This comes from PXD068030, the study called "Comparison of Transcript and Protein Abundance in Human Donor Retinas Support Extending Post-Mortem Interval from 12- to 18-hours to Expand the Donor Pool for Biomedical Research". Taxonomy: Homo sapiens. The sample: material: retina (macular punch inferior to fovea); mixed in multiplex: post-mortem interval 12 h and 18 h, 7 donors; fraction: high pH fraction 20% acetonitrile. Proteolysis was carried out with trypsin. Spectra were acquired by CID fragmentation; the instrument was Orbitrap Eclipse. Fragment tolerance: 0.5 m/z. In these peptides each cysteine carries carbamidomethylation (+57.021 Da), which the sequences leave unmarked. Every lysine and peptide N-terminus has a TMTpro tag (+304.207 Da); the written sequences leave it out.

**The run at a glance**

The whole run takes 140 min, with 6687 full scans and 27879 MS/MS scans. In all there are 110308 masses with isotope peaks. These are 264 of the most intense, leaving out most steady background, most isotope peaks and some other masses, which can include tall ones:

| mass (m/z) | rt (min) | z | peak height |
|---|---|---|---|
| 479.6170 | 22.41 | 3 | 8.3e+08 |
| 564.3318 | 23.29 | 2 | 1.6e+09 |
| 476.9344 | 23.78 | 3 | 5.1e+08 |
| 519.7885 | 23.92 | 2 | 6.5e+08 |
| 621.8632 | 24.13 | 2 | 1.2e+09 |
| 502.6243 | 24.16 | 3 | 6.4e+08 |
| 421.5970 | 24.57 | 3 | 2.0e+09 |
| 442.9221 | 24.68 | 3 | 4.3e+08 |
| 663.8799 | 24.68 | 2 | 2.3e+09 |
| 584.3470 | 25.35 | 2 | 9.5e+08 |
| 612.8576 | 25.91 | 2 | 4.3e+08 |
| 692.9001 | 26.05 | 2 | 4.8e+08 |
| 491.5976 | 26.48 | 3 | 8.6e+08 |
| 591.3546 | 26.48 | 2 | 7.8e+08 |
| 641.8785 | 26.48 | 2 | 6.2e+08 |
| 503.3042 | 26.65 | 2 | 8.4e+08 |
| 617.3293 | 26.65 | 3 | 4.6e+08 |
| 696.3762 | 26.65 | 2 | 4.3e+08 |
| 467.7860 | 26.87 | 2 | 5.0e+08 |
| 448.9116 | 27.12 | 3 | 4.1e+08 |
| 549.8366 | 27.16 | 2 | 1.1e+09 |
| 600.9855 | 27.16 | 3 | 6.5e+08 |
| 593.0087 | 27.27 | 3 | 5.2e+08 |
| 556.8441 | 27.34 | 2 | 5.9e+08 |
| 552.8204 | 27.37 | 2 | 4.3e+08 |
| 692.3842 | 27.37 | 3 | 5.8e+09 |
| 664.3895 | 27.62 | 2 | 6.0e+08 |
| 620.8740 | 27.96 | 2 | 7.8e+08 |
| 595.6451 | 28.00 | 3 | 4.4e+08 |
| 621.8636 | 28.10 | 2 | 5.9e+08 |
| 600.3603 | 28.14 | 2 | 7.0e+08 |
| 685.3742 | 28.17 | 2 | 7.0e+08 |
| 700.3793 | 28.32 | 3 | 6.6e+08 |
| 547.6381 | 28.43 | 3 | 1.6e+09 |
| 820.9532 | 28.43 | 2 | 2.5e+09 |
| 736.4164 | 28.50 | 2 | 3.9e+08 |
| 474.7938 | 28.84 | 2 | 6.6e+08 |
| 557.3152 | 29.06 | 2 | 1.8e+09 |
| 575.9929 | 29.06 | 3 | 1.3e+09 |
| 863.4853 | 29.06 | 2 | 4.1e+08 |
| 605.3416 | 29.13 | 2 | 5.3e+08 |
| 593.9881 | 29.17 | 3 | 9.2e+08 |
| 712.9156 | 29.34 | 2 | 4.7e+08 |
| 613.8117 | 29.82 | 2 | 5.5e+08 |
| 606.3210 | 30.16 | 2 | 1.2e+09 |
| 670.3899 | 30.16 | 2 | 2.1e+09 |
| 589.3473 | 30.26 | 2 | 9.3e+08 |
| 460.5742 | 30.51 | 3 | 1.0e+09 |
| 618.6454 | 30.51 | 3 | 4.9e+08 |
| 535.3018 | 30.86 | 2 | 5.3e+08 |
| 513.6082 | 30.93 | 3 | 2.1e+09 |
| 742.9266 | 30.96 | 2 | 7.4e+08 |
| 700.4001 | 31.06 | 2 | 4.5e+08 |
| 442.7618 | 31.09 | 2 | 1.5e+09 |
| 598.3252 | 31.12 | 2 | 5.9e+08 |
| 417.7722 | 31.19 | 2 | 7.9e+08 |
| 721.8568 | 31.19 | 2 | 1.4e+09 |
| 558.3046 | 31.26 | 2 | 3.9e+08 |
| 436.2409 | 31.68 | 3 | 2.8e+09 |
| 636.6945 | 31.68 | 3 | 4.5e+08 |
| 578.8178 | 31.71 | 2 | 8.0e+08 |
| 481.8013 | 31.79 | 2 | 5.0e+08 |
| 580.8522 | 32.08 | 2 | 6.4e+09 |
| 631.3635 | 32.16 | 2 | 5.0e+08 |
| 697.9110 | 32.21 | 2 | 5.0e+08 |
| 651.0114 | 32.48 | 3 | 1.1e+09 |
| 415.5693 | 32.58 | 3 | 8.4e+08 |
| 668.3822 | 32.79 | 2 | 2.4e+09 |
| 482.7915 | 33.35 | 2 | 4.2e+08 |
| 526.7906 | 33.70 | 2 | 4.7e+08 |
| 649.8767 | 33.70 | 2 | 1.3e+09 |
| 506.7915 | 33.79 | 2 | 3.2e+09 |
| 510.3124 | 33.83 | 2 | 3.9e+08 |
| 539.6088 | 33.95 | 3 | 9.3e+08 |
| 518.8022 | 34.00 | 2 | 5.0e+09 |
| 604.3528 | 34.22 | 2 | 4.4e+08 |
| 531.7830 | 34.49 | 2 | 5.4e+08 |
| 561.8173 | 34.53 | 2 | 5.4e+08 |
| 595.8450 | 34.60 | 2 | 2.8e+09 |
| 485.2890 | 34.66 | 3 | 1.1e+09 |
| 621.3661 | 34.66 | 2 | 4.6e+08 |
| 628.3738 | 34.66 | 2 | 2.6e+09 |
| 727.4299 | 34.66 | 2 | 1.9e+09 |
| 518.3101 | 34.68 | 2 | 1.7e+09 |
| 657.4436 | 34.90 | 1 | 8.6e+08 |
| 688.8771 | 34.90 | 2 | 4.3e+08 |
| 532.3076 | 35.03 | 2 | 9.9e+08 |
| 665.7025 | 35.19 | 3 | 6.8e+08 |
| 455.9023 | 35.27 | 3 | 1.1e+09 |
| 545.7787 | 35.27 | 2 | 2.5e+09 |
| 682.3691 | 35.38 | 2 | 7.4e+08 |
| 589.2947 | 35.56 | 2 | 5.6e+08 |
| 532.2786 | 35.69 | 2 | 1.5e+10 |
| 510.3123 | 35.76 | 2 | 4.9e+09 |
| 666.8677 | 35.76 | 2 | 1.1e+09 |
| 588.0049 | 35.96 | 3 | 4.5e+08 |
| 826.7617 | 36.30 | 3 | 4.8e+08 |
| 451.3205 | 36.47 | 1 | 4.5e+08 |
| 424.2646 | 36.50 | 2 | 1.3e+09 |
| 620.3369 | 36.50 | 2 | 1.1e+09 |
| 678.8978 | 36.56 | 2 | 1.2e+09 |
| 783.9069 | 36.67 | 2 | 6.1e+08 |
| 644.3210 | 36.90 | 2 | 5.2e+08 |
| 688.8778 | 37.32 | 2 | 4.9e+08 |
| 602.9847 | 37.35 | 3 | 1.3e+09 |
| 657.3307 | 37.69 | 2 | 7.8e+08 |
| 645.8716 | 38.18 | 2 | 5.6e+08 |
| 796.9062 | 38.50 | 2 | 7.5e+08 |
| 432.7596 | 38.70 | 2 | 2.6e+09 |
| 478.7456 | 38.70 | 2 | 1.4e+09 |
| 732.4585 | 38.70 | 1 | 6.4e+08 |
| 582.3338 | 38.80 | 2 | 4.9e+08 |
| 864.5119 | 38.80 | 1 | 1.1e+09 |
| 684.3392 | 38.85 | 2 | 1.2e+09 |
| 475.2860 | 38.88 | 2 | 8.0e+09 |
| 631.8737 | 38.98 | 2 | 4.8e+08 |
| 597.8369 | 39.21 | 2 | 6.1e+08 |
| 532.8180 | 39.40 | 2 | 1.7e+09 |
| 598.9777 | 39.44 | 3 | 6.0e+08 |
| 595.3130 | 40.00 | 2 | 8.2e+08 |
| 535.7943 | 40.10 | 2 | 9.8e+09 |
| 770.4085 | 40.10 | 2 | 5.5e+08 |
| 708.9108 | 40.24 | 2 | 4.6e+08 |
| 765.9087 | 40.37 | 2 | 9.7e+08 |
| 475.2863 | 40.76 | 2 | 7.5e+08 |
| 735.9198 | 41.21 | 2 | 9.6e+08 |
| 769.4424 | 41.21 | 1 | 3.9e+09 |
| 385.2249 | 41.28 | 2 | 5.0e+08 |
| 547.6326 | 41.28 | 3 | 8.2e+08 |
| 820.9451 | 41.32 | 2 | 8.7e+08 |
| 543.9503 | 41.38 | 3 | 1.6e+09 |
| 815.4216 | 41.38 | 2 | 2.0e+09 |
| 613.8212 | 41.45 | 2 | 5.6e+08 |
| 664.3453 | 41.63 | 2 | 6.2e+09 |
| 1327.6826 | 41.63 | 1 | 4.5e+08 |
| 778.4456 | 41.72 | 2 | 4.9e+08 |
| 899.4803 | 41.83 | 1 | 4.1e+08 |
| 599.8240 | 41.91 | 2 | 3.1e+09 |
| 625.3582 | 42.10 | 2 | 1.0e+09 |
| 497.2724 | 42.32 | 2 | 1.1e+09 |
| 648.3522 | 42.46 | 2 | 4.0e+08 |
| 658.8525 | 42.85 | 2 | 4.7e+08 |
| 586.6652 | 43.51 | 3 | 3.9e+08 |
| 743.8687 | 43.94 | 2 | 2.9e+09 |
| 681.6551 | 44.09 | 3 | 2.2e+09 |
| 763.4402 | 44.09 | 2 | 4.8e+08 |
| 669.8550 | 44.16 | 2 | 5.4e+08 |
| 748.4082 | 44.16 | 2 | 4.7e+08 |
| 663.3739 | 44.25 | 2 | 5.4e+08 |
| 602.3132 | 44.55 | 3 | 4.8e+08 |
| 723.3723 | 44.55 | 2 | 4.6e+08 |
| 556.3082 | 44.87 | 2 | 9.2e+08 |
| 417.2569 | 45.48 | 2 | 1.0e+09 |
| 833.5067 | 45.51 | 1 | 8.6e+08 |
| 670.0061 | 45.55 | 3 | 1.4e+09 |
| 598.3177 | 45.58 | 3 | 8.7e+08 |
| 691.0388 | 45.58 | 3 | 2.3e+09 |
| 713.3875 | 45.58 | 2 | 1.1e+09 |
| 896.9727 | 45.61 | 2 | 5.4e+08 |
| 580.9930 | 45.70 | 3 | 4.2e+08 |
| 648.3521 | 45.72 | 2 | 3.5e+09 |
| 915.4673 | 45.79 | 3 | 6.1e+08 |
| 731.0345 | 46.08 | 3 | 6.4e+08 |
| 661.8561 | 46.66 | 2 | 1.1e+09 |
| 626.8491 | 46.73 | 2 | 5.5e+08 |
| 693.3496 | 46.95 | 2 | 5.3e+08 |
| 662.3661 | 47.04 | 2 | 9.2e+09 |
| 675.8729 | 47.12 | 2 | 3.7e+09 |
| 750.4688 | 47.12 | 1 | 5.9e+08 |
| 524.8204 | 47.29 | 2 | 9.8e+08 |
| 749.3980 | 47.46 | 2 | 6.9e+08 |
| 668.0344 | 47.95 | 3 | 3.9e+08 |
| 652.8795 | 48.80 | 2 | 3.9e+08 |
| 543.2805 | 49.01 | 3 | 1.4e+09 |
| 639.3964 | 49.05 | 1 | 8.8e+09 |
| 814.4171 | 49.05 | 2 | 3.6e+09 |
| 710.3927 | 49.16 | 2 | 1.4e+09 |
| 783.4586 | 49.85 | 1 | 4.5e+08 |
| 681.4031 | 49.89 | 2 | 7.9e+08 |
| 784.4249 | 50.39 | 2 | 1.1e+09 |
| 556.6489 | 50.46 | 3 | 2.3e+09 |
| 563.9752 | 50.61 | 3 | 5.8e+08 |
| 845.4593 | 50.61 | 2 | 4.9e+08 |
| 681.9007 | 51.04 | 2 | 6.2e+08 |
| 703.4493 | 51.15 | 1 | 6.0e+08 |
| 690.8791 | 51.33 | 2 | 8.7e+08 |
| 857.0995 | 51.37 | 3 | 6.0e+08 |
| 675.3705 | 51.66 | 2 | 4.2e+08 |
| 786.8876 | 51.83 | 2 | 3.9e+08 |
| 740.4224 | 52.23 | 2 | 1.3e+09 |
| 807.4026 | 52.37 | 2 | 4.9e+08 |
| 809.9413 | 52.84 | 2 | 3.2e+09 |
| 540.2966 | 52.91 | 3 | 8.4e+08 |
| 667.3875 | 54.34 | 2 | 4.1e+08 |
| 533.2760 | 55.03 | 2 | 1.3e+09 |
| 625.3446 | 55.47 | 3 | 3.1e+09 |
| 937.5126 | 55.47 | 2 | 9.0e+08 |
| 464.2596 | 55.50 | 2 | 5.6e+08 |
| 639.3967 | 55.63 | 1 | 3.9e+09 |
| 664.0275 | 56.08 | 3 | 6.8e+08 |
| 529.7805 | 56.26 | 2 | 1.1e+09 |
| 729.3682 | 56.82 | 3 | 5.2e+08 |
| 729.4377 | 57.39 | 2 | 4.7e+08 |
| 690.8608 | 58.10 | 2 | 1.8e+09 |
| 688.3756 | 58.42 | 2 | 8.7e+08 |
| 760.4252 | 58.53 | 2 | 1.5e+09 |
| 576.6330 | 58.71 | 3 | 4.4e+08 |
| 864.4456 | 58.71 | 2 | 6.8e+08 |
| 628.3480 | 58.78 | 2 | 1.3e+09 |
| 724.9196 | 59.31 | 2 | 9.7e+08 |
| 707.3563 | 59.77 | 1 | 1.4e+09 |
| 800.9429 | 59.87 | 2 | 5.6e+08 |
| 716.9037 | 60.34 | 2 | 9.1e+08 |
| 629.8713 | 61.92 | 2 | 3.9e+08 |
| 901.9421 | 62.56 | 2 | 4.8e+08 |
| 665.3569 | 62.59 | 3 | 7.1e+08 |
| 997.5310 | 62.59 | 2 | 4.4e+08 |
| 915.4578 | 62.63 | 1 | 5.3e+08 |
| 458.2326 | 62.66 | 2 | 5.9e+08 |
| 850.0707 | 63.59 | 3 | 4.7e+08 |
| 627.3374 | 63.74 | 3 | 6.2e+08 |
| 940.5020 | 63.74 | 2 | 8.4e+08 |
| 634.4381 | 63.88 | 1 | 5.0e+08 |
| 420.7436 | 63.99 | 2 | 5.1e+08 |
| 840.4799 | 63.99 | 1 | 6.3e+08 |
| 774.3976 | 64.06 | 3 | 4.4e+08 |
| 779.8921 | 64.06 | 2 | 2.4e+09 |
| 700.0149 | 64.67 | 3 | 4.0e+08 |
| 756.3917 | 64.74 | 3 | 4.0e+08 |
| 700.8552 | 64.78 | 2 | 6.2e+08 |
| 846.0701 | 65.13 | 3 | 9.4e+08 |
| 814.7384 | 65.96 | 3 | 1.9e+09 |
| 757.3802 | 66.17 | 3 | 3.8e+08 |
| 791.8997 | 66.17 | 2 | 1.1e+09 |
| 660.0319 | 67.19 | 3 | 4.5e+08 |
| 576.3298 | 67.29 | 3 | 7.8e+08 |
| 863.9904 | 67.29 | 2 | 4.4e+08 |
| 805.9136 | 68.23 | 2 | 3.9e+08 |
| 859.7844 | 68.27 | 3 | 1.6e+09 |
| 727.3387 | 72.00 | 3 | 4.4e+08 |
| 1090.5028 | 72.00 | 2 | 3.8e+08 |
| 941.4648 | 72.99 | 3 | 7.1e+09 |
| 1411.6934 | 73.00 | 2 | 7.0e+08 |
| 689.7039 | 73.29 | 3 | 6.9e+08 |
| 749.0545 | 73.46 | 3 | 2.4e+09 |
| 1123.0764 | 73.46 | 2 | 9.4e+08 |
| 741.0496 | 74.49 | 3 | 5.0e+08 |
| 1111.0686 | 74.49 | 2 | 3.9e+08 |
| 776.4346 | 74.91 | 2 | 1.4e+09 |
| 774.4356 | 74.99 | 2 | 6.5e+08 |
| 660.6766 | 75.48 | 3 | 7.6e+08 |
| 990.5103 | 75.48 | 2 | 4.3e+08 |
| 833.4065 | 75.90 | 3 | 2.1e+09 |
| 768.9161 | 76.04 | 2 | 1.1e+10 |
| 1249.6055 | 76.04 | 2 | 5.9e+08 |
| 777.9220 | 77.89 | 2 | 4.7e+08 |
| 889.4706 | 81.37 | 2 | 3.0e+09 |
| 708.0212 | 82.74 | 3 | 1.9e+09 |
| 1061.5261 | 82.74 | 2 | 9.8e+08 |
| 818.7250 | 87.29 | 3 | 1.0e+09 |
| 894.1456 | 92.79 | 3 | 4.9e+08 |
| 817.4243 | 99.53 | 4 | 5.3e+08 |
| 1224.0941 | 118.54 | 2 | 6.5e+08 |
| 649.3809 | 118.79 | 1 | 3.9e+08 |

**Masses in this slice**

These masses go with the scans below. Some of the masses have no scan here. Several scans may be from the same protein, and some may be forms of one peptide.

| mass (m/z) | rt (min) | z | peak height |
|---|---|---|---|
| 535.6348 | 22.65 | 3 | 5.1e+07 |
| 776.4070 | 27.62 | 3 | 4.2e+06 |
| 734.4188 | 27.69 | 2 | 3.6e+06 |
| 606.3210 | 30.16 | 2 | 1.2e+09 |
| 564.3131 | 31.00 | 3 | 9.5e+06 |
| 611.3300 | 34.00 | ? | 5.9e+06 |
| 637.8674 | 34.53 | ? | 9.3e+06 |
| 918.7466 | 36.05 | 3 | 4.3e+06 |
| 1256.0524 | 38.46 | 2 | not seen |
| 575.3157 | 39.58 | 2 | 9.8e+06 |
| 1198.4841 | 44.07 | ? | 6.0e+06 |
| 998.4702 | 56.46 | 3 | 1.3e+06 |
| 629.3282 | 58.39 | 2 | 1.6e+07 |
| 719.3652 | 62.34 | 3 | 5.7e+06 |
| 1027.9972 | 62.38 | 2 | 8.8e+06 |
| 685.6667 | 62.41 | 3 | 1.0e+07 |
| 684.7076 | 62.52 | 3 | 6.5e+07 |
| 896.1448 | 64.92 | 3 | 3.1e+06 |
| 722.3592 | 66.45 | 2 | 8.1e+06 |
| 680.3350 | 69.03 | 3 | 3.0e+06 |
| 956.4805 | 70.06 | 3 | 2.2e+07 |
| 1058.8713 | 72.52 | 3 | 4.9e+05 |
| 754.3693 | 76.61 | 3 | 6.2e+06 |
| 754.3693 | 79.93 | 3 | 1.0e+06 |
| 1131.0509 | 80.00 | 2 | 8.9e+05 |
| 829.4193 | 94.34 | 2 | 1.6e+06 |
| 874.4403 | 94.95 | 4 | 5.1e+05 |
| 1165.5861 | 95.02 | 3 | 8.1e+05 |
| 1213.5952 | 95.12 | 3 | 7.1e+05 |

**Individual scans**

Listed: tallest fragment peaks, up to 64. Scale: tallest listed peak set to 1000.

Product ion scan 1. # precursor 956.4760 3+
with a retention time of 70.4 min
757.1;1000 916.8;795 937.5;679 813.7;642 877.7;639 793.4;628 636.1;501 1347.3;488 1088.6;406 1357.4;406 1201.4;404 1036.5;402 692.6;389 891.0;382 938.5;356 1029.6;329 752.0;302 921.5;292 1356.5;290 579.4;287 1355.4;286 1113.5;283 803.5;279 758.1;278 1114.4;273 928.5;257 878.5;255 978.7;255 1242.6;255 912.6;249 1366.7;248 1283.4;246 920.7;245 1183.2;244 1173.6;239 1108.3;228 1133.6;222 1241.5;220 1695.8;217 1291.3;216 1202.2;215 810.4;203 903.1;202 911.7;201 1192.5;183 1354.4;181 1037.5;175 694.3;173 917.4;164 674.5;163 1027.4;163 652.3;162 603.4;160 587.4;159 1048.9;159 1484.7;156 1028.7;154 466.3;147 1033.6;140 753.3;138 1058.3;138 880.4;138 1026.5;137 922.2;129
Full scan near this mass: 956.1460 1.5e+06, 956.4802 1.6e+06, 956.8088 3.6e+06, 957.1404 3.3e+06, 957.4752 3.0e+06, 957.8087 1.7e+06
Call: TIHQEDELIEIQ[Deamidated]SDTGTWYQR (fairly confident)
Protein: Synaptic vesicle glycoprotein 2A (SV2A, Q7L0J3)
Annotated peaks: 757.1 is b10++, 813.7 is b11++, 877.7 is b12++, 636.1 is b8++, 1347.3 is b20++, 1201.4 is b18++, 692.6 is b9++, 1029.6 is b15++, 921.5 is b13++, 579.4 is b7++, 1113.5 is y9, 1242.6 is y10, 1366.7 is b9-NH3, 1283.4 is b19++, 920.7 is y15++, 810.4 is y6, 652.3 is y4, 1484.7 is y12, 1028.7 is b6, 466.3 is y3, 1033.6 is y17-H2O++, 753.3 is y5, 1058.3 is b16++, 1026.5 is y8

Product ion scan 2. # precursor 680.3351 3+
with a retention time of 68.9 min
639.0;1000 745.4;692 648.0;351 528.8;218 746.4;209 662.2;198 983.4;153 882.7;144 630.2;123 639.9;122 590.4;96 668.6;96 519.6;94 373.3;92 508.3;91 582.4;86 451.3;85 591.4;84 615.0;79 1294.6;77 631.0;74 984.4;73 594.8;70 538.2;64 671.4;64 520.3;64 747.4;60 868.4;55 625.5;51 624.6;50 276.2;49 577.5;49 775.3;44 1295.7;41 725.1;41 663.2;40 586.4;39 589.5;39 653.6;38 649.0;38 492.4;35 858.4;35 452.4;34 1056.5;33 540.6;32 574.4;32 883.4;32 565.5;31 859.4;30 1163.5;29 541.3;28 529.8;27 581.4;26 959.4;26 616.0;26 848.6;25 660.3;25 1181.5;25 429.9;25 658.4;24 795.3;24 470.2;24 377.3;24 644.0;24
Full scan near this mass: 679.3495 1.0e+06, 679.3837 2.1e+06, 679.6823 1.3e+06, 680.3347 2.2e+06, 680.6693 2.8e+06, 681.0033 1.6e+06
Call: GPMYDDPTLPEGWTR (confident)
Protein: Methyl-CpG-binding protein 2 (MECP2, P51608)
Annotated peaks: 639.0 is b9-H2O++, 745.4 is y6, 648.0 is b9++, 528.8 is y9++, 746.4 is y6 isotope, 983.4 is b6, 882.7 is b13++, 630.2 is y5-H2O, 590.4 is b3, 373.3 is y6++, 582.4 is b8-H2O++, 1294.6 is b9, 984.4 is b6 isotope, 868.4 is b5, 276.2 is y2, 1295.7 is b9 isotope, 586.4 is y10++, 858.4 is y7, 1056.5 is y9, 1163.5 is b8-H2O, 959.4 is y8, 1181.5 is b8, 429.9 is y7++, 644.0 is y11++

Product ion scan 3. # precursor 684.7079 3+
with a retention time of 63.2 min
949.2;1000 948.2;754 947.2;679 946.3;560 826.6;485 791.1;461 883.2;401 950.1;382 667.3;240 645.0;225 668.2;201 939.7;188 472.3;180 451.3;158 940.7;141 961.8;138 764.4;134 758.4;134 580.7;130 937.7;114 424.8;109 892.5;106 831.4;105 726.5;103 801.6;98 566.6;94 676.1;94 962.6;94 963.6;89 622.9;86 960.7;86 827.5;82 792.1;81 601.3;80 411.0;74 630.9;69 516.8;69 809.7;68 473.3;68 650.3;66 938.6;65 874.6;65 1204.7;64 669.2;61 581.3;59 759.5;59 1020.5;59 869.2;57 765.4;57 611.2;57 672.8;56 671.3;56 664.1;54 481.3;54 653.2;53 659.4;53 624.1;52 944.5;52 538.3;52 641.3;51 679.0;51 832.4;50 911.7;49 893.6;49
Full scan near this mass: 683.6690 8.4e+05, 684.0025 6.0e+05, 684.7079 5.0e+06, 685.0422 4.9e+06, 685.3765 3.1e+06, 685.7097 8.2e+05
Call: EREELAQQYEAILR (confident)
Protein: Synaptic vesicle glycoprotein 2A (SV2A, Q7L0J3)
Annotated peaks: 826.6 is b11++, 791.1 is b10++, 883.2 is b12++, 667.3 is y11++, 645.0 is b8++, 939.7 is b13++, 472.3 is y4, 961.8 is b5, 764.4 is y6, 580.7 is b7++, 424.8 is b4++, 892.5 is y7, 831.4 is b4-NH3, 726.5 is b9++, 962.6 is b5 isotope, 601.3 is y5, 516.8 is b6++, 473.3 is y4 isotope, 1204.7 is y10, 1020.5 is y8, 765.4 is y6 isotope, 481.3 is b5++, 944.5 is b5-NH3, 832.4 is b4-NH3 isotope, 893.6 is y7 isotope

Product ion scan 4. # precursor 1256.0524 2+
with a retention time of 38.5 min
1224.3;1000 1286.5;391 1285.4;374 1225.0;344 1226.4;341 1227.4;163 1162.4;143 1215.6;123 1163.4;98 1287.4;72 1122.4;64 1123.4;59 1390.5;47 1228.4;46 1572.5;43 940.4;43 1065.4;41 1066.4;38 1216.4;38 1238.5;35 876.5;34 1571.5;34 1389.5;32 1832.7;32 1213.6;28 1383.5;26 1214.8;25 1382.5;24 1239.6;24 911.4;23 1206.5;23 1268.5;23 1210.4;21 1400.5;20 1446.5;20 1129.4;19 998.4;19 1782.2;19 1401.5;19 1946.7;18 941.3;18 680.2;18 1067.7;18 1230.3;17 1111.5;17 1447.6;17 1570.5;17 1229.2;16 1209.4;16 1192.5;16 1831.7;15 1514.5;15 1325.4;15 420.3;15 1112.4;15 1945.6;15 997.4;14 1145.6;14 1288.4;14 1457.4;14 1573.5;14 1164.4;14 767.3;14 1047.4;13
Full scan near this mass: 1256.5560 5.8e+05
Call: NM[Oxidation]GGPYGGGN[Deamidated]YGPGGSGGSGGYGGR (confident)
Protein: Heterogeneous nuclear ribonucleoproteins A2/B1 (HNRNPA2B1, P22626)
Annotated peaks: 1285.4 is y15, 1226.4 is b10, 1227.4 is b10 isotope, 1122.4 is y14, 1572.5 is a14, 940.4 is b6, 1065.4 is y13, 1571.5 is y19, 1389.5 is b11, 1383.5 is y16-NH3, 1382.5 is y16-H2O, 911.4 is y11, 1268.5 is y15-NH3, 941.3 is b6 isotope, 680.2 is b4, 1111.5 is b9, 1209.4 is b10-NH3, 1112.4 is b9 isotope, 767.3 is y9

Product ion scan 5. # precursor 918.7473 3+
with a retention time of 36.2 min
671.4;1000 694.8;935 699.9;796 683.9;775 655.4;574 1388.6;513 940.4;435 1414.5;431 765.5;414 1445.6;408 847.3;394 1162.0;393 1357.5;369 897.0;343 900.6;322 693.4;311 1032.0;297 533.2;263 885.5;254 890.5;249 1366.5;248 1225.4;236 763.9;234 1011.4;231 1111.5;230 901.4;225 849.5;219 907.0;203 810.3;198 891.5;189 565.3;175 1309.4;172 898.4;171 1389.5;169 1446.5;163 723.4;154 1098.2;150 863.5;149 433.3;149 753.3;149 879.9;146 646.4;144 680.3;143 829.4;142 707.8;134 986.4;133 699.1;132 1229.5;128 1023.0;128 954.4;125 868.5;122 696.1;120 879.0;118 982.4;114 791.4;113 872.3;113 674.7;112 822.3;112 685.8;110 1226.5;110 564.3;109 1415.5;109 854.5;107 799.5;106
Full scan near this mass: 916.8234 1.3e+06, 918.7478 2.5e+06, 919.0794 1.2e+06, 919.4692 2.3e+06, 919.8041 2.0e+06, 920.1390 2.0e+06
Call: NM[Oxidation]GGPYGGGNYGPGGSGGSGGYGGR[Deamidated]SR (leaning) / NM[Oxidation]GGPYGGGNYGPGGSGGSGGYGGRSR[Deamidated] (doubtful)
The site of the modification is ambiguous.
Protein: Heterogeneous nuclear ribonucleoproteins A2/B1 (HNRNPA2B1, P22626)
Annotated peaks, taking the likeliest candidate: 694.8 is b11++, 683.9 is y16++, 655.4 is y15++, 1388.6 is b11, 940.4 is b6, 765.5 is y17++, 1445.6 is b12, 900.6 is b17++, 533.2 is y5, 1366.5 is y16, 1225.4 is b10, 1011.4 is y11, 1111.5 is b9 or b22++, 810.3 is y8, 1309.4 is y15, 1389.5 is b11 isotope, 1446.5 is b12 isotope, 863.5 is b16-H2O++, 753.3 is y7, 680.3 is b4, 954.4 is y10, 791.4 is b14-H2O++, 872.3 is b16++, 674.7 is y16-H2O++, 822.3 is y18++, 1226.5 is b10 isotope

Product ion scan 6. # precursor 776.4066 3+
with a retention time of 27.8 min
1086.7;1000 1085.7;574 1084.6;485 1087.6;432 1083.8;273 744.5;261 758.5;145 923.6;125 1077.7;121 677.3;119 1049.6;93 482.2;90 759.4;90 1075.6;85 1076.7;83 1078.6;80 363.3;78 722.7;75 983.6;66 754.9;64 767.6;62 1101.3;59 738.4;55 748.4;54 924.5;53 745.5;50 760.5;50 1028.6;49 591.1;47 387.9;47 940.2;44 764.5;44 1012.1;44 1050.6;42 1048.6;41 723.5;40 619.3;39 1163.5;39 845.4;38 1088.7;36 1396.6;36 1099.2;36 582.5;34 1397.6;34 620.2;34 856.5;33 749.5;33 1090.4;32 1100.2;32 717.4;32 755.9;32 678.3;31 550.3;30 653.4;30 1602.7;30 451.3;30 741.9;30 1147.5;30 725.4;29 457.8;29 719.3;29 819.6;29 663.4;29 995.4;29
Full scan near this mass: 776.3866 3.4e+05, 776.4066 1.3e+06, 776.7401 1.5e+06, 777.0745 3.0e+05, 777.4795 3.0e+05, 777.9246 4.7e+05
Call: GSGGGGPASASGPAASESRPLPR (confident)
Protein: TAF6-like RNA polymerase II p300/CBP-associated factor-associated factor 65 kDa subunit 6L (TAF6L, Q9Y6J9)
Annotated peaks: 1083.8 is y10, 923.6 is b19++ or y8-H2O, 677.3 is b6, 482.2 is y4, 363.3 is y6++, 983.6 is y22++, 1028.6 is b21++, 591.1 is y11++, 940.2 is y21++, 619.3 is y12++, 1090.4 is b11, 678.3 is b6 isotope, 1602.7 is b17, 741.9 is y15++, 1147.5 is b12, 725.4 is y6

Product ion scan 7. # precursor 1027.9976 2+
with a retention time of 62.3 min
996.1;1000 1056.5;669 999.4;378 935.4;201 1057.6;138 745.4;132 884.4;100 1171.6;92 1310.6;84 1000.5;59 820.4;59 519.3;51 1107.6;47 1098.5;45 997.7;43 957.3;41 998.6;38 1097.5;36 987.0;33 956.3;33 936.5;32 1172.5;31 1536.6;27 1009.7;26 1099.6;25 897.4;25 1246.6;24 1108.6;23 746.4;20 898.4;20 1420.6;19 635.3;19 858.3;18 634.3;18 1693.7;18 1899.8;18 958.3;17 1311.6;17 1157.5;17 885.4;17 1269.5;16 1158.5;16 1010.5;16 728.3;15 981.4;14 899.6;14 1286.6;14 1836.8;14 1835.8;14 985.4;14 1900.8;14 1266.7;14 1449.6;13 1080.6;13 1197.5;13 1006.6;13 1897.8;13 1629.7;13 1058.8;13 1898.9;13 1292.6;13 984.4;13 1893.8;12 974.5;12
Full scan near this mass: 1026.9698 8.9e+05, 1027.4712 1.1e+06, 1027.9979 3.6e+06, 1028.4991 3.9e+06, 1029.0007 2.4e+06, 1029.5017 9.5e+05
Against scan 2, the neutral mass is about 16.00 Da heavier. The peaks in common include scan 2's y6 and y9. Moved by the same mass: scan 2's b5 to 884.4, b6 to 999.4, b8 to 1197.5, b9 to 1310.6.
Call: GPM[Oxidation]YDDPTLPEGWTR (confident)
Protein: Methyl-CpG-binding protein 2 (MECP2, P51608)
Annotated peaks: 1056.5 is y9, 999.4 is b6, 1057.6 is y9 isotope, 745.4 is y6, 884.4 is b5, 1171.6 is y10, 1310.6 is b9, 1000.5 is b6 isotope, 519.3 is y4, 1172.5 is y10 isotope, 1536.6 is b11, 746.4 is y6 isotope, 1311.6 is b9 isotope, 885.4 is b5 isotope, 1197.5 is b8

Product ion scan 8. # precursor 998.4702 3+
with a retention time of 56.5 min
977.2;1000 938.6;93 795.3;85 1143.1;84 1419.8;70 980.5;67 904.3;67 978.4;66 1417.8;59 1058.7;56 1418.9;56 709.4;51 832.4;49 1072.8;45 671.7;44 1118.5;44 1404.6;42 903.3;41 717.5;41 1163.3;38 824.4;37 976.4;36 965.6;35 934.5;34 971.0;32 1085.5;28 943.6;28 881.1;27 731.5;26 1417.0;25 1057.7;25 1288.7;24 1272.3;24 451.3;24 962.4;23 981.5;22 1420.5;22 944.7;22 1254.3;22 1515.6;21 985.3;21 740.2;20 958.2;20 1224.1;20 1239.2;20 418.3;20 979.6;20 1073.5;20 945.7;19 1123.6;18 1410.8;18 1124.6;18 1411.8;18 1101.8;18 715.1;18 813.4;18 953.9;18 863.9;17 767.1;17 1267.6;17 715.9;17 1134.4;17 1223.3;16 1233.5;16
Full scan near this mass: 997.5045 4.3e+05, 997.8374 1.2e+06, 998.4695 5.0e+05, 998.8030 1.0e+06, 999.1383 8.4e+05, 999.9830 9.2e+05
Call: IVAEDQFCGHQGNDMYDEEK (confident)
Protein: Ubiquitin carboxyl-terminal hydrolase 7 (USP7, Q93009)
Annotated peaks: 938.6 is b14++, 795.3 is b11++, 1143.1 is b17++, 709.4 is y3, 832.4 is b5, 1118.5 is y6, 1404.6 is y9, 717.5 is b4, 824.4 is y4, 1085.5 is b16++, 881.1 is b13++, 731.5 is b10++, 1288.7 is y19++, 1272.3 is b19++, 451.3 is y1, 1515.6 is y10-NH3, 1239.2 is y18++, 418.3 is b1, 1267.6 is b8, 1233.5 is y7

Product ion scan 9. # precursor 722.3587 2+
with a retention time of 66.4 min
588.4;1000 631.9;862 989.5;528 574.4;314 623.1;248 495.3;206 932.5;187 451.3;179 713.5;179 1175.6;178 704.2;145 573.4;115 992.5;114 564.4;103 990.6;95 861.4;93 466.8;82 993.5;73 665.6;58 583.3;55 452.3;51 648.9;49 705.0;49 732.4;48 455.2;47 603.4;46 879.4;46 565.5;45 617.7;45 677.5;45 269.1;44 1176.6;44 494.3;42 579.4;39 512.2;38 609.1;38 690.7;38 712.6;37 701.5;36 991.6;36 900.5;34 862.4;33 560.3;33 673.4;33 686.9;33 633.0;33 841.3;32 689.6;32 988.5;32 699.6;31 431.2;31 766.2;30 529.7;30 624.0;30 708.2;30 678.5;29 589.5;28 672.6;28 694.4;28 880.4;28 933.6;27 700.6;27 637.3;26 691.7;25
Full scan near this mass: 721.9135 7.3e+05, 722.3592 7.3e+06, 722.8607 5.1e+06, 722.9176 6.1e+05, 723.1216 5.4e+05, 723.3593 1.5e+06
Call: GQIEEAGWSY (confident)
Protein: ATP-dependent 6-phosphofructokinase, muscle type (PFKM, P08237)
Annotated peaks: 989.5 is b7, 932.5 is b6, 713.5 is prec-H2O++, 1175.6 is b8, 990.6 is b7 isotope, 861.4 is b5, 583.3 is y5, 732.4 is b4, 455.2 is y3, 603.4 is b3, 269.1 is y2, 1176.6 is b8 isotope, 512.2 is y4, 862.4 is b5 isotope, 841.3 is y7, 933.6 is b6 isotope

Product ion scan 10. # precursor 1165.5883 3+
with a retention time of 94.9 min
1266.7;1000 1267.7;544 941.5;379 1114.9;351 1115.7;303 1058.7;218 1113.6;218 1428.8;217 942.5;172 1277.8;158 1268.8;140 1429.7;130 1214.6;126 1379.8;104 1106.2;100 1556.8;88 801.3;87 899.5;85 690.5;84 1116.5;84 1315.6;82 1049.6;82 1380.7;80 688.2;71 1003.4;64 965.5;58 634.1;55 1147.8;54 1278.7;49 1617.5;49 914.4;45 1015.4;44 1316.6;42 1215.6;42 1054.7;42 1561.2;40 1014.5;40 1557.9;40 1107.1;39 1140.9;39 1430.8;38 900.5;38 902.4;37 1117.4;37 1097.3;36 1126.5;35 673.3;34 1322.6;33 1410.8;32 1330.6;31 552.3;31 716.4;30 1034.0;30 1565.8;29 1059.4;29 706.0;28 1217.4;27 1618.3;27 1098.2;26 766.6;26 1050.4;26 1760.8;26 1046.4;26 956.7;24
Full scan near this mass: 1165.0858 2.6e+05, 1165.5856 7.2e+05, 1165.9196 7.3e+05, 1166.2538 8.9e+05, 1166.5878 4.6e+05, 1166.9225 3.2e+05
Call: ENTSYDVTTLQDEEGELPDLPGAEVLLSR (fairly confident)
Protein: Ankyrin repeat domain-containing protein 24 (ANKRD24, Q8TF21)
Annotated peaks: 1266.7 is y12, 1267.7 is y12 isotope, 941.5 is y9, 1114.9 is b17++, 1058.7 is b16++, 1113.6 is b7, 1428.8 is b10, 942.5 is y9 isotope, 1277.8 is b20++, 1429.7 is b10 isotope, 1214.6 is b8, 1379.8 is y13, 1106.2 is b17-H2O++, 1556.8 is b11, 899.5 is b5, 690.5 is y13++, 1315.6 is b9, 1049.6 is b16-H2O++, 1380.7 is y13 isotope, 965.5 is b14++, 1617.5 is b27++, 1316.6 is b9 isotope, 1215.6 is b8 isotope, 1054.7 is y10, 1014.5 is b6, 1557.9 is b11 isotope, 900.5 is b5 isotope, 1410.8 is b10-H2O, 716.4 is y6, 1034.0 is y19++, 1565.8 is y15

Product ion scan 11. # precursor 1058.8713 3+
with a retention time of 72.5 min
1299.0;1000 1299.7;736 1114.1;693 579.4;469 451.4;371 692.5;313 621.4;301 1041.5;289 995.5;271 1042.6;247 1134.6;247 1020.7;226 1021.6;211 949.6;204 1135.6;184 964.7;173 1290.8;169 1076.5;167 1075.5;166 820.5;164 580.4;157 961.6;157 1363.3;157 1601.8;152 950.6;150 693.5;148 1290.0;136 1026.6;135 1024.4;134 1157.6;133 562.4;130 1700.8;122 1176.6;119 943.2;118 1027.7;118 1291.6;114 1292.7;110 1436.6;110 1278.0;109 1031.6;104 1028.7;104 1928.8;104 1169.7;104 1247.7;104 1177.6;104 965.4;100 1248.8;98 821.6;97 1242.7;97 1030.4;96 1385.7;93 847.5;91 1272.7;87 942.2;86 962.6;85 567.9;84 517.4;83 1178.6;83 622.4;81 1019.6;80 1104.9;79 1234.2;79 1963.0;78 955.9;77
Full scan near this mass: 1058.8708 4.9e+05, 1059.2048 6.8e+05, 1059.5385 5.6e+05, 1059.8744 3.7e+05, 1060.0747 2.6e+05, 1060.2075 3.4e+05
Call: TSQPEDLTDGSYDDVLNAEQLQK (confident)
Protein: Armadillo repeat-containing protein 10 (ARMC10, Q8N2F6)
Annotated peaks: 1299.0 is b21++, 579.4 is y2, 451.4 is y1, 692.5 is y3, 621.4 is b3, 1041.5 is y16-H2O++, 1134.6 is y7, 1020.7 is y6, 949.6 is y5, 1135.6 is y7 isotope, 964.7 is b15++, 1075.5 is b7, 820.5 is y4, 580.4 is y2 isotope, 950.6 is y5 isotope, 693.5 is y3 isotope, 562.4 is y2-NH3, 1176.6 is b8, 1278.0 is y20++, 1247.7 is y8, 1177.6 is b8 isotope, 1248.8 is y8 isotope, 821.6 is y4 isotope, 847.5 is b5, 567.9 is y7++, 622.4 is b3 isotope

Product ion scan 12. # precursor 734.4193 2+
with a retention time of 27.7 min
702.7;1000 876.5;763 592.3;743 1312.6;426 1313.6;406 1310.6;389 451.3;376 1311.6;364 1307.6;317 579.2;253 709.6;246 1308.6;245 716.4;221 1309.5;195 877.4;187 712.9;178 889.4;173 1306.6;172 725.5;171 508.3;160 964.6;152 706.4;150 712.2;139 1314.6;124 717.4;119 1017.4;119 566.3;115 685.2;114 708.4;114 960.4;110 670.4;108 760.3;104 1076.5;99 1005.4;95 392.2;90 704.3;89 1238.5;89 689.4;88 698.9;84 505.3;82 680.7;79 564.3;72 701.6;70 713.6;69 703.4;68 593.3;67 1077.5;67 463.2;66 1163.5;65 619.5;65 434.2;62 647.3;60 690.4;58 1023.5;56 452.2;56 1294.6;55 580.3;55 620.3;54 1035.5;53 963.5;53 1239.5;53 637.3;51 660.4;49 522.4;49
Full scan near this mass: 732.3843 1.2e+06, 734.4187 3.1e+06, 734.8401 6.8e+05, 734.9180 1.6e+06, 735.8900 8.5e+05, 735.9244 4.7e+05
Call: SAEPAEAGK (confident)
Protein: Methyl-CpG-binding protein 2 (MECP2, P51608)
Annotated peaks: 876.5 is y6, 592.3 is b3, 451.3 is y1, 579.2 is y3, 877.4 is y6 isotope, 889.4 is b6, 725.5 is prec-H2O++, 508.3 is y2, 1017.4 is b8, 708.4 is y4, 960.4 is b7, 760.3 is b5, 1076.5 is y8, 1005.4 is y7, 392.2 is b1, 689.4 is b4, 564.3 is a3, 593.3 is b3 isotope, 1077.5 is y8 isotope, 463.2 is b2, 434.2 is y1-NH3, 452.2 is y1 isotope, 580.3 is y3 isotope

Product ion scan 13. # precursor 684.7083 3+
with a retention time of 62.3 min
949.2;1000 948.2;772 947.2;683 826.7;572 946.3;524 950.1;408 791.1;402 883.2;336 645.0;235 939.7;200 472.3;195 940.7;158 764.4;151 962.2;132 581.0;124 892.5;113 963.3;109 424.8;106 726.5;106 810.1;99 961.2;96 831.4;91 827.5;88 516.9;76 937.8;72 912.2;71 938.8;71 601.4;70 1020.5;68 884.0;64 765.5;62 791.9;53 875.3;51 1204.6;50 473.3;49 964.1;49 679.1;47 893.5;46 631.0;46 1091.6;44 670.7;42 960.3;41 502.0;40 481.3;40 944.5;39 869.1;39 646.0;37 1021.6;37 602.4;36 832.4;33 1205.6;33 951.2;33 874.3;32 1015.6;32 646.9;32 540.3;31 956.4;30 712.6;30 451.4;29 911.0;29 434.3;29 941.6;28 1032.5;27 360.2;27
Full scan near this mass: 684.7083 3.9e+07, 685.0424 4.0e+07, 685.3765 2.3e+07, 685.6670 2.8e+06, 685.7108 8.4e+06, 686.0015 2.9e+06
Same precursor as scan 3. The peaks in common include scan 3's b12++, b13++, y4, y5, y6, y7, y8 and y10.
Call: EREELAQQYEAILR (confident)
Protein: Synaptic vesicle glycoprotein 2A (SV2A, Q7L0J3)
Annotated peaks: 826.7 is b11++, 791.1 is b10++, 883.2 is b12++, 645.0 is b8++, 939.7 is b13++, 472.3 is y4, 764.4 is y6, 581.0 is b7++, 892.5 is y7, 424.8 is b4++, 726.5 is b9++, 810.1 is y13++, 831.4 is b4-NH3, 601.4 is y5, 1020.5 is y8, 765.5 is y6 isotope, 1204.6 is y10, 473.3 is y4 isotope, 893.5 is y7 isotope, 1091.6 is y9, 944.5 is b5-NH3, 1021.6 is y8 isotope, 602.4 is y5 isotope, 832.4 is b4-NH3 isotope, 1205.6 is y10 isotope, 1015.6 is b6-NH3, 434.3 is b1, 1032.5 is b6

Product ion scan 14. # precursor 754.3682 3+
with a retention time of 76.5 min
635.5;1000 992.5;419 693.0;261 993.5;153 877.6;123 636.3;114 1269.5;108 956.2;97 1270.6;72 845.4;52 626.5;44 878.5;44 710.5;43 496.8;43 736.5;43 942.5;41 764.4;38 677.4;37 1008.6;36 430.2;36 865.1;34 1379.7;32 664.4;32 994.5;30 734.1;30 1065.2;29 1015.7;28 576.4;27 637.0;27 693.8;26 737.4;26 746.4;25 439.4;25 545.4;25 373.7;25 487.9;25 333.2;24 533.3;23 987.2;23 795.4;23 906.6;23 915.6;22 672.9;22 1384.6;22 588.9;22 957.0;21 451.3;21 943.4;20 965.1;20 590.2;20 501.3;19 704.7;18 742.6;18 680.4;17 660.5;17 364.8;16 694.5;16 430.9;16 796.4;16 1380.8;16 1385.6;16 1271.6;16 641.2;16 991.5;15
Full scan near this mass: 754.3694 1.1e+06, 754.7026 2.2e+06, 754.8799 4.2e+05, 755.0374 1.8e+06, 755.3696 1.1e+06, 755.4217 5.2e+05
Call: VGDTSLDPN[Deamidated]DFDFTVTGR (tentative)
Protein: Methyl-CpG-binding protein 2 (MECP2, P51608), if the peptide is right
Annotated peaks: 635.5 is y11++, 992.5 is b7, 693.0 is y12++, 993.5 is b7 isotope, 877.6 is b6, 1269.5 is y11, 956.2 is b15-H2O++, 1270.6 is y11 isotope, 878.5 is b6 isotope, 736.5 is a5, 942.5 is y8, 764.4 is b5, 677.4 is b4, 865.1 is b13++, 734.1 is b11++, 1015.7 is b16++, 576.4 is b3, 746.4 is b5-H2O, 333.2 is y3, 533.3 is y5, 795.4 is y7, 915.6 is b14++, 1384.6 is y12, 943.4 is y8 isotope, 680.4 is y6, 1385.6 is y12 isotope

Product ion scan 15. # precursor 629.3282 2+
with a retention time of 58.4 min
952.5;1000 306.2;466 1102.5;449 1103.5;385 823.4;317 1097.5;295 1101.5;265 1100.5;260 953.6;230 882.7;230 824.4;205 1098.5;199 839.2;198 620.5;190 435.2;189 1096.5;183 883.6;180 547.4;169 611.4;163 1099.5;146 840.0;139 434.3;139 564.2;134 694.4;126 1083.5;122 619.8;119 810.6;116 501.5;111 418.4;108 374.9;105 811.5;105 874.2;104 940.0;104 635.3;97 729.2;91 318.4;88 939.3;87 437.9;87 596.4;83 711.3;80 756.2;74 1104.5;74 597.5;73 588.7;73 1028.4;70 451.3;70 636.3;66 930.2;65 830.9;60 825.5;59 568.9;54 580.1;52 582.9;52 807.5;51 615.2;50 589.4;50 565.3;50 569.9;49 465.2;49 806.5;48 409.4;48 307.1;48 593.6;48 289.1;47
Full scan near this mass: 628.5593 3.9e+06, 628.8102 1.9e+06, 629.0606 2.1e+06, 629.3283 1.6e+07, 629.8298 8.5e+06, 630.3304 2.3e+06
Call: ELFEEMR (confident)
Protein: Galactosylgalactosylxylosylprotein 3-beta-glucuronosyltransferase 3 (B3GAT3, O94766) (or a close relative)
Annotated peaks: 952.5 is b5, 306.2 is y2, 823.4 is b4, 953.6 is b5 isotope, 824.4 is y6, 620.5 is prec-H2O++, 435.2 is y3, 547.4 is b2, 434.3 is b1, 564.2 is y4, 694.4 is b3, 1083.5 is b6, 711.3 is y5, 825.5 is y6 isotope, 565.3 is y4 isotope, 289.1 is y2-NH3

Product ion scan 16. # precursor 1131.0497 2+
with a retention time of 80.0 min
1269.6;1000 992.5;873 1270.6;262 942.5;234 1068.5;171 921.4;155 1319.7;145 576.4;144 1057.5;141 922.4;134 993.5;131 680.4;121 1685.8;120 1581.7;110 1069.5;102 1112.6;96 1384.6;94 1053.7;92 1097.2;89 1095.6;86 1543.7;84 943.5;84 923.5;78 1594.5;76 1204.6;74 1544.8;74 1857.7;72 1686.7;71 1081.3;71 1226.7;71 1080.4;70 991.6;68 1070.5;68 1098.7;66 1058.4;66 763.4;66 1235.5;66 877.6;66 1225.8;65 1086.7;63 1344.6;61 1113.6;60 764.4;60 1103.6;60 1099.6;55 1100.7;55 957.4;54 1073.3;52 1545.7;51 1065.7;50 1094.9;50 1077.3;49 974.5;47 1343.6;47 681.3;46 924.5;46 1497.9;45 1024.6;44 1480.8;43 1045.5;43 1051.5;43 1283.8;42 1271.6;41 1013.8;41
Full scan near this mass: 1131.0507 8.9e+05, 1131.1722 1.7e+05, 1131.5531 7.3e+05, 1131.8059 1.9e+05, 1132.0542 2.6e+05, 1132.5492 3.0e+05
Call: VGDTSLDPN[Deamidated]DFDFTVTGR (fairly confident)
Protein: Methyl-CpG-binding protein 2 (MECP2, P51608)
Annotated peaks: 1269.6 is y11, 992.5 is b7, 1270.6 is y11 isotope, 942.5 is y8, 1319.7 is b10, 576.4 is b3, 1057.5 is y9, 993.5 is b7 isotope, 680.4 is y6, 1685.8 is y15, 1581.7 is b12, 1384.6 is y12, 943.5 is y8 isotope, 1204.6 is b9, 1857.7 is y17, 1686.7 is y15 isotope, 1058.4 is y9 isotope, 877.6 is b6, 764.4 is b5, 974.5 is b7-H2O, 681.3 is y6 isotope

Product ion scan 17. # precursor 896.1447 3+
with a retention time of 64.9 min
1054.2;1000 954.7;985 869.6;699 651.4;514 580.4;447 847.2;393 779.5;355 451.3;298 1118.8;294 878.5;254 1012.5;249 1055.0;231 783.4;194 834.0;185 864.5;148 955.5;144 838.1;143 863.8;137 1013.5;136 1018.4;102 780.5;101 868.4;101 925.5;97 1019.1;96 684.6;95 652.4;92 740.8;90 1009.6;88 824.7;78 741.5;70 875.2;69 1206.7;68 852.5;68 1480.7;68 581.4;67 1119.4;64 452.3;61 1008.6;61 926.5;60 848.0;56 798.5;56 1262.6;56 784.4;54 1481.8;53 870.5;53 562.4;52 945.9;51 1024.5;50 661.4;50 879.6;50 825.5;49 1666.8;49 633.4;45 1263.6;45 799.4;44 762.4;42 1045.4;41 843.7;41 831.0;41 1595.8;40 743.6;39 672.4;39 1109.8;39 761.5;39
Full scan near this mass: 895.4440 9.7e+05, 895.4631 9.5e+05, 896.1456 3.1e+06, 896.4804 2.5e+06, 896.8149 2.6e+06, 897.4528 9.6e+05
Call: AR[Deamidated]QYTSPEEIDAQLQAEK (confident)
Protein: 28 kDa heat- and acid-stable phosphoprotein (PDAP1, Q13442)
Annotated peaks: 1054.2 is b16++, 954.7 is b14++, 651.4 is y3, 580.4 is y2, 779.5 is y4, 451.3 is y1, 1118.8 is b17++, 1012.5 is b6, 834.0 is b12++, 838.1 is y12++, 1018.4 is b15++, 780.5 is y4 isotope, 925.5 is b5, 684.6 is b9++, 652.4 is y3 isotope, 740.8 is b10++, 1009.6 is b15-H2O++, 1206.7 is y8, 1480.7 is b10, 581.4 is y2 isotope, 452.3 is y1 isotope, 926.5 is b5 isotope, 798.5 is b11++, 1481.8 is b10 isotope, 562.4 is y2-H2O, 661.4 is b3, 1666.8 is b12, 762.4 is y4-NH3, 1595.8 is b11, 761.5 is y4-H2O

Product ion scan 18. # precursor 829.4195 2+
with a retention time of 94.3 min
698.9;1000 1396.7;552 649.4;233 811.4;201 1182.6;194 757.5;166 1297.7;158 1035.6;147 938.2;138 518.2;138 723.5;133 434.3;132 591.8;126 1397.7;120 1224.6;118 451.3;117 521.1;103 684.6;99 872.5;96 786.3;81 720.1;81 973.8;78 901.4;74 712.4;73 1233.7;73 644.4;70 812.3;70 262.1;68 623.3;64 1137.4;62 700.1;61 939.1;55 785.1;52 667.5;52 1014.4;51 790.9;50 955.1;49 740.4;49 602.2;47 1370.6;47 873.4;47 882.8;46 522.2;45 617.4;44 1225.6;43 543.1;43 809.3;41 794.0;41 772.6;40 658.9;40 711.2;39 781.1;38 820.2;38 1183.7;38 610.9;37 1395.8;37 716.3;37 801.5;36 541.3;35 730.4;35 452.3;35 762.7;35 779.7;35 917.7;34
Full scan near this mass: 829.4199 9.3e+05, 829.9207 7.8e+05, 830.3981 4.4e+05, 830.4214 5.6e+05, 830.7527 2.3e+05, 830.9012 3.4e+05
Call: EPIIDYFDVQD (confident)
Protein: Transcriptional repressor NF-X1 (NFX1, Q12986)
Annotated peaks: 1396.7 is b9, 1182.6 is b7, 757.5 is b4, 1297.7 is b8, 1035.6 is b6, 434.3 is b1, 1397.7 is b9 isotope, 1224.6 is y10, 872.5 is b5, 786.3 is y6, 901.4 is y7, 644.4 is b3, 262.1 is y2, 623.3 is y5, 1014.4 is y8, 873.4 is b5 isotope, 1225.6 is y10 isotope, 1183.7 is b7 isotope

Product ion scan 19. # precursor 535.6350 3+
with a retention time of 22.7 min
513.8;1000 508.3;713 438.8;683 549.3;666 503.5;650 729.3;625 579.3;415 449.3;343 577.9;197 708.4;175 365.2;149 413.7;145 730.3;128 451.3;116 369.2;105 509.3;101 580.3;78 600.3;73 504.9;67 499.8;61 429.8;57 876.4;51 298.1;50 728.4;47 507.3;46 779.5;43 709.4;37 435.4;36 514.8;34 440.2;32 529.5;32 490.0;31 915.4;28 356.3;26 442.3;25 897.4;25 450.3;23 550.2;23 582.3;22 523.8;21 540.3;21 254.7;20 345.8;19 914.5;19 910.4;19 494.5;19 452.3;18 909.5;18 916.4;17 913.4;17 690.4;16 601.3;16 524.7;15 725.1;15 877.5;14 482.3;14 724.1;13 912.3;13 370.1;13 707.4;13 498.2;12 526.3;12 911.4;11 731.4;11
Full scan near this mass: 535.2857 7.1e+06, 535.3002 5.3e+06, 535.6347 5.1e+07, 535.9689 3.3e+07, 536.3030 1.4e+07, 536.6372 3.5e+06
Relative to scan 12, the neutral mass is about 137.06 Da heavier. Recurring here: scan 12's y1, y2, y3, y4 and y6. Moved by the same mass: that scan's b2 to 600.3 (b3 here), b3 to 729.3 (b4 here), b5 to 897.4 (b6 here).
Call: HSAEPAEAGK (confident)
Protein: Methyl-CpG-binding protein 2 (MECP2, P51608)
Annotated peaks: 513.8 is b7++, 508.3 is y2, 438.8 is y6++, 549.3 is b8++, 503.5 is y7++, 729.3 is b4, 579.3 is y3, 449.3 is b6++, 577.9 is b9++, 708.4 is y4, 365.2 is b4++, 413.7 is b5++, 730.3 is b4 isotope, 451.3 is y1, 509.3 is y2 isotope, 580.3 is y3 isotope, 600.3 is b3, 876.4 is y6, 779.5 is y5, 709.4 is y4 isotope, 440.2 is b6-H2O++, 442.3 is b1, 897.4 is b6, 254.7 is y2++, 452.3 is y1 isotope, 601.3 is b3 isotope, 877.5 is y6 isotope

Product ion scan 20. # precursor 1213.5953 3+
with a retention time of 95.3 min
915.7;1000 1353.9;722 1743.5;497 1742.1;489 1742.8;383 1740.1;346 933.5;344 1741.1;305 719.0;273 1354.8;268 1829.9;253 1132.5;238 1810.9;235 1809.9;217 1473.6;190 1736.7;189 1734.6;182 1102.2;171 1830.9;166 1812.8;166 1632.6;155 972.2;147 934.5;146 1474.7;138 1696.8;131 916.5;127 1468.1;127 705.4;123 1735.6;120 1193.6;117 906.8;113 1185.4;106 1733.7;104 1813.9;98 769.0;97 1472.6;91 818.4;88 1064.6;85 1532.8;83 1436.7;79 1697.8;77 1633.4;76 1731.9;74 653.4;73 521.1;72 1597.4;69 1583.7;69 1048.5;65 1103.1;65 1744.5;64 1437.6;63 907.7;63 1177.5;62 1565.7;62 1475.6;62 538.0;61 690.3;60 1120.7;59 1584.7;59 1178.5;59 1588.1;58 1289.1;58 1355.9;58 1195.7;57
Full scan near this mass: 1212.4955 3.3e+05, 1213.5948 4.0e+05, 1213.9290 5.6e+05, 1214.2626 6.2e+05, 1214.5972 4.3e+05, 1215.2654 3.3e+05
Call: AAEELDMENEFLLPPVFGEEYEEQPRPR (fairly confident)
Protein: Zinc finger MYM-type protein 2 (ZMYM2, Q9UBW7)
Annotated peaks: 915.7 is y15++, 1353.9 is y22++, 933.5 is b6, 719.0 is b10++, 1829.9 is y15, 1810.9 is b13 isotope, 1809.9 is b13, 1102.2 is y18++, 1830.9 is y15 isotope, 1812.8 is y15-NH3, 1632.6 is y27++, 972.2 is y16++, 934.5 is b6 isotope, 1696.8 is b12, 1468.1 is y24++, 705.4 is b4, 1193.6 is b8, 1185.4 is y9-H2O, 1813.9 is y15-NH3 isotope, 769.0 is y12++, 818.4 is b5, 1064.6 is b7, 1436.7 is b10, 1697.8 is b12 isotope, 653.4 is y5, 1583.7 is b11, 1437.6 is b10 isotope, 1565.7 is b11-H2O, 538.0 is y8++, 1584.7 is b11 isotope

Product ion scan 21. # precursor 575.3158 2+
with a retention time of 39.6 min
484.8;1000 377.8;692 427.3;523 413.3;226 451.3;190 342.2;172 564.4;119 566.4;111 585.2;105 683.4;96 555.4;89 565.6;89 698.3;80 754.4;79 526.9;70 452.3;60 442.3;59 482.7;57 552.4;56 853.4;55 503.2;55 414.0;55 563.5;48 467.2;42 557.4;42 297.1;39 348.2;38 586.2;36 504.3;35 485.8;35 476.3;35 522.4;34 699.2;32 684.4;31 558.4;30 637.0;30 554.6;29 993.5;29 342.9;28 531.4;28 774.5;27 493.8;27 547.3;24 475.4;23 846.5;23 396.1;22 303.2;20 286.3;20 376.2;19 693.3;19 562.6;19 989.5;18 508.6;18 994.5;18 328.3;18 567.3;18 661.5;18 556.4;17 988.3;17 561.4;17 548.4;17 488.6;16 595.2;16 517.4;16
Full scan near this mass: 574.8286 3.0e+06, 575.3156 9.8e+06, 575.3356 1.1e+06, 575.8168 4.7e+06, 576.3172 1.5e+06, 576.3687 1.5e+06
Call: HLQAVDY (confident)
Protein: Synaptic vesicle glycoprotein 2A (SV2A, Q7L0J3)
Annotated peaks: 484.8 is b6++, 377.8 is b4++, 427.3 is b5++, 566.4 is prec-H2O++, 683.4 is b3, 555.4 is b2, 754.4 is b4, 442.3 is b1, 853.4 is b5, 467.2 is y4, 297.1 is y2, 684.4 is b3 isotope, 396.1 is y3, 556.4 is b2 isotope

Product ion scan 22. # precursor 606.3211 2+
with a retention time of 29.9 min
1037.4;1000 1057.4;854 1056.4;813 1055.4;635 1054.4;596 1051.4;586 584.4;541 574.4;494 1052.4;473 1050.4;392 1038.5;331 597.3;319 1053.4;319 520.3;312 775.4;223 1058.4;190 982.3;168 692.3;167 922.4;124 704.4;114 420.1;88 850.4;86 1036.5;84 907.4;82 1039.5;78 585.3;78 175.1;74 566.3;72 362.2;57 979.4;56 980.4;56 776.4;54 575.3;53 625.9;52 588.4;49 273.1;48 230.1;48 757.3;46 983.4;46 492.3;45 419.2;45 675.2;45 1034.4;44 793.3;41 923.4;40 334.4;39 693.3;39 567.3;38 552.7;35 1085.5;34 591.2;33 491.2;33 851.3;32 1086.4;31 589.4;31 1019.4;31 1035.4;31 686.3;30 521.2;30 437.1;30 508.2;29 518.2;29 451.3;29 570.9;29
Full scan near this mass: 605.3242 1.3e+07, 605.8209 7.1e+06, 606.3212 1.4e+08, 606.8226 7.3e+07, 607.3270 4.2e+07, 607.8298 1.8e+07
Call: GGTPSAFDR (confident)
Protein: ATP-dependent 6-phosphofructokinase, muscle type (PFKM, P08237) (or a close relative)
Annotated peaks: 1037.4 is b8, 1038.5 is b8 isotope, 597.3 is prec-H2O++, 520.3 is b3, 775.4 is b6, 692.3 is y6, 922.4 is b7, 704.4 is b5, 420.1 is y3-NH3, 850.4 is y8, 175.1 is y1, 362.2 is b1, 273.1 is y2-NH3, 757.3 is b6-H2O, 492.3 is a3, 419.2 is b2, 675.2 is y6-NH3, 793.3 is y7, 923.4 is b7 isotope, 693.3 is y6 isotope, 491.2 is y4-NH3, 851.3 is y8 isotope, 1019.4 is b8-H2O, 686.3 is b5-H2O, 521.2 is b3 isotope, 437.1 is y3, 508.2 is y4

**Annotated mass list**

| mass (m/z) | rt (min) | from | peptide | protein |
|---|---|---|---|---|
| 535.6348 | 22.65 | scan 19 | HSAEPAEAGK | MECP2 |
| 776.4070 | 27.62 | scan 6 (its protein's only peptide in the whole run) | GSGGGGPASASGPAASESRPLPR | TAF6L (rests on one peptide) |
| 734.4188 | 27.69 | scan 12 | SAEPAEAGK | MECP2 |
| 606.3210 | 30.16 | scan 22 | GGTPSAFDR | PFKM (or a close relative) |
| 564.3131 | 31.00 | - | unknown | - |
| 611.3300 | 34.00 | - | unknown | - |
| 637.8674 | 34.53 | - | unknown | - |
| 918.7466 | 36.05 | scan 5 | NM[Oxidation]GGPYGGGNYGPGGSGGSGGYGGR[Deamidated]SR (site uncertain) | HNRNPA2B1 |
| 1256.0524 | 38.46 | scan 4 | NM[Oxidation]GGPYGGGN[Deamidated]YGPGGSGGSGGYGGR | HNRNPA2B1 |
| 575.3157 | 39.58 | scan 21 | HLQAVDY | SV2A |
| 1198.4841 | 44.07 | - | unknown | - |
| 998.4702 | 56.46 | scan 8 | IVAEDQFCGHQGNDMYDEEK | USP7 |
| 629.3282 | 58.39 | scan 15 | ELFEEMR | B3GAT3 (or a close relative) |
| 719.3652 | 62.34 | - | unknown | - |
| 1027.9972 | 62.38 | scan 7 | GPM[Oxidation]YDDPTLPEGWTR | MECP2 |
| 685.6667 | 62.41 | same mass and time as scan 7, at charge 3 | GPM[Oxidation]YDDPTLPEGWTR | MECP2 |
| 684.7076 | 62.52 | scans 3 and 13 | EREELAQQYEAILR | SV2A |
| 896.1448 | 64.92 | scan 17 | AR[Deamidated]QYTSPEEIDAQLQAEK | PDAP1 |
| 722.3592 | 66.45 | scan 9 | GQIEEAGWSY | PFKM |
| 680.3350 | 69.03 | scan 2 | GPMYDDPTLPEGWTR | MECP2 |
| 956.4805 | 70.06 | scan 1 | TIHQEDELIEIQ[Deamidated]SDTGTWYQR | SV2A |
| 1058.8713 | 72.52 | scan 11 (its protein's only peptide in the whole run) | TSQPEDLTDGSYDDVLNAEQLQK | ARMC10 (rests on one peptide) |
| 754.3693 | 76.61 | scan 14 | VGDTSLDPN[Deamidated]DFDFTVTGR (only a guess) | MECP2, if the peptide is right |
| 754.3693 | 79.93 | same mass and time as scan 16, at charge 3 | VGDTSLDPN[Deamidated]DFDFTVTGR | MECP2 |
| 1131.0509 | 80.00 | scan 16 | VGDTSLDPN[Deamidated]DFDFTVTGR | MECP2 |
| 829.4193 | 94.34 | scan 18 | EPIIDYFDVQD | NFX1 |
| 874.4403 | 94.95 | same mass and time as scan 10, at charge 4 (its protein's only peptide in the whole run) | ENTSYDVTTLQDEEGELPDLPGAEVLLSR | ANKRD24 (rests on one peptide) |
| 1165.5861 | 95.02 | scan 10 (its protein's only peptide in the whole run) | ENTSYDVTTLQDEEGELPDLPGAEVLLSR | ANKRD24 (rests on one peptide) |
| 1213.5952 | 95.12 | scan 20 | AAEELDMENEFLLPPVFGEEYEEQPRPR | ZMYM2 |

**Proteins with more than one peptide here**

- Scans 1, 3, 13 and 21: 3 peptides of Synaptic vesicle glycoprotein 2A (SV2A, Q7L0J3). These scans cover residues 144-157, 399-419 and 474-480 of its 742 residues.
- Scans 2, 7, 12, 16 and 19: 4 peptides of Methyl-CpG-binding protein 2 (MECP2, P51608). These scans cover residues 52-61, 92-106 and 145-162 of its 486 residues. Scan 14 may belong here too.
- Scans 4 and 5: 2 peptides of Heterogeneous nuclear ribonucleoproteins A2/B1 (HNRNPA2B1, P22626). These scans cover residues 326-352 of its 353 residues.
- Scans 9 and 22: 2 peptides of ATP-dependent 6-phosphofructokinase, muscle type (PFKM, P08237). These scans cover residues 302-310 and 446-455 of its 780 residues. 1 of the peptides could also come from a close relative.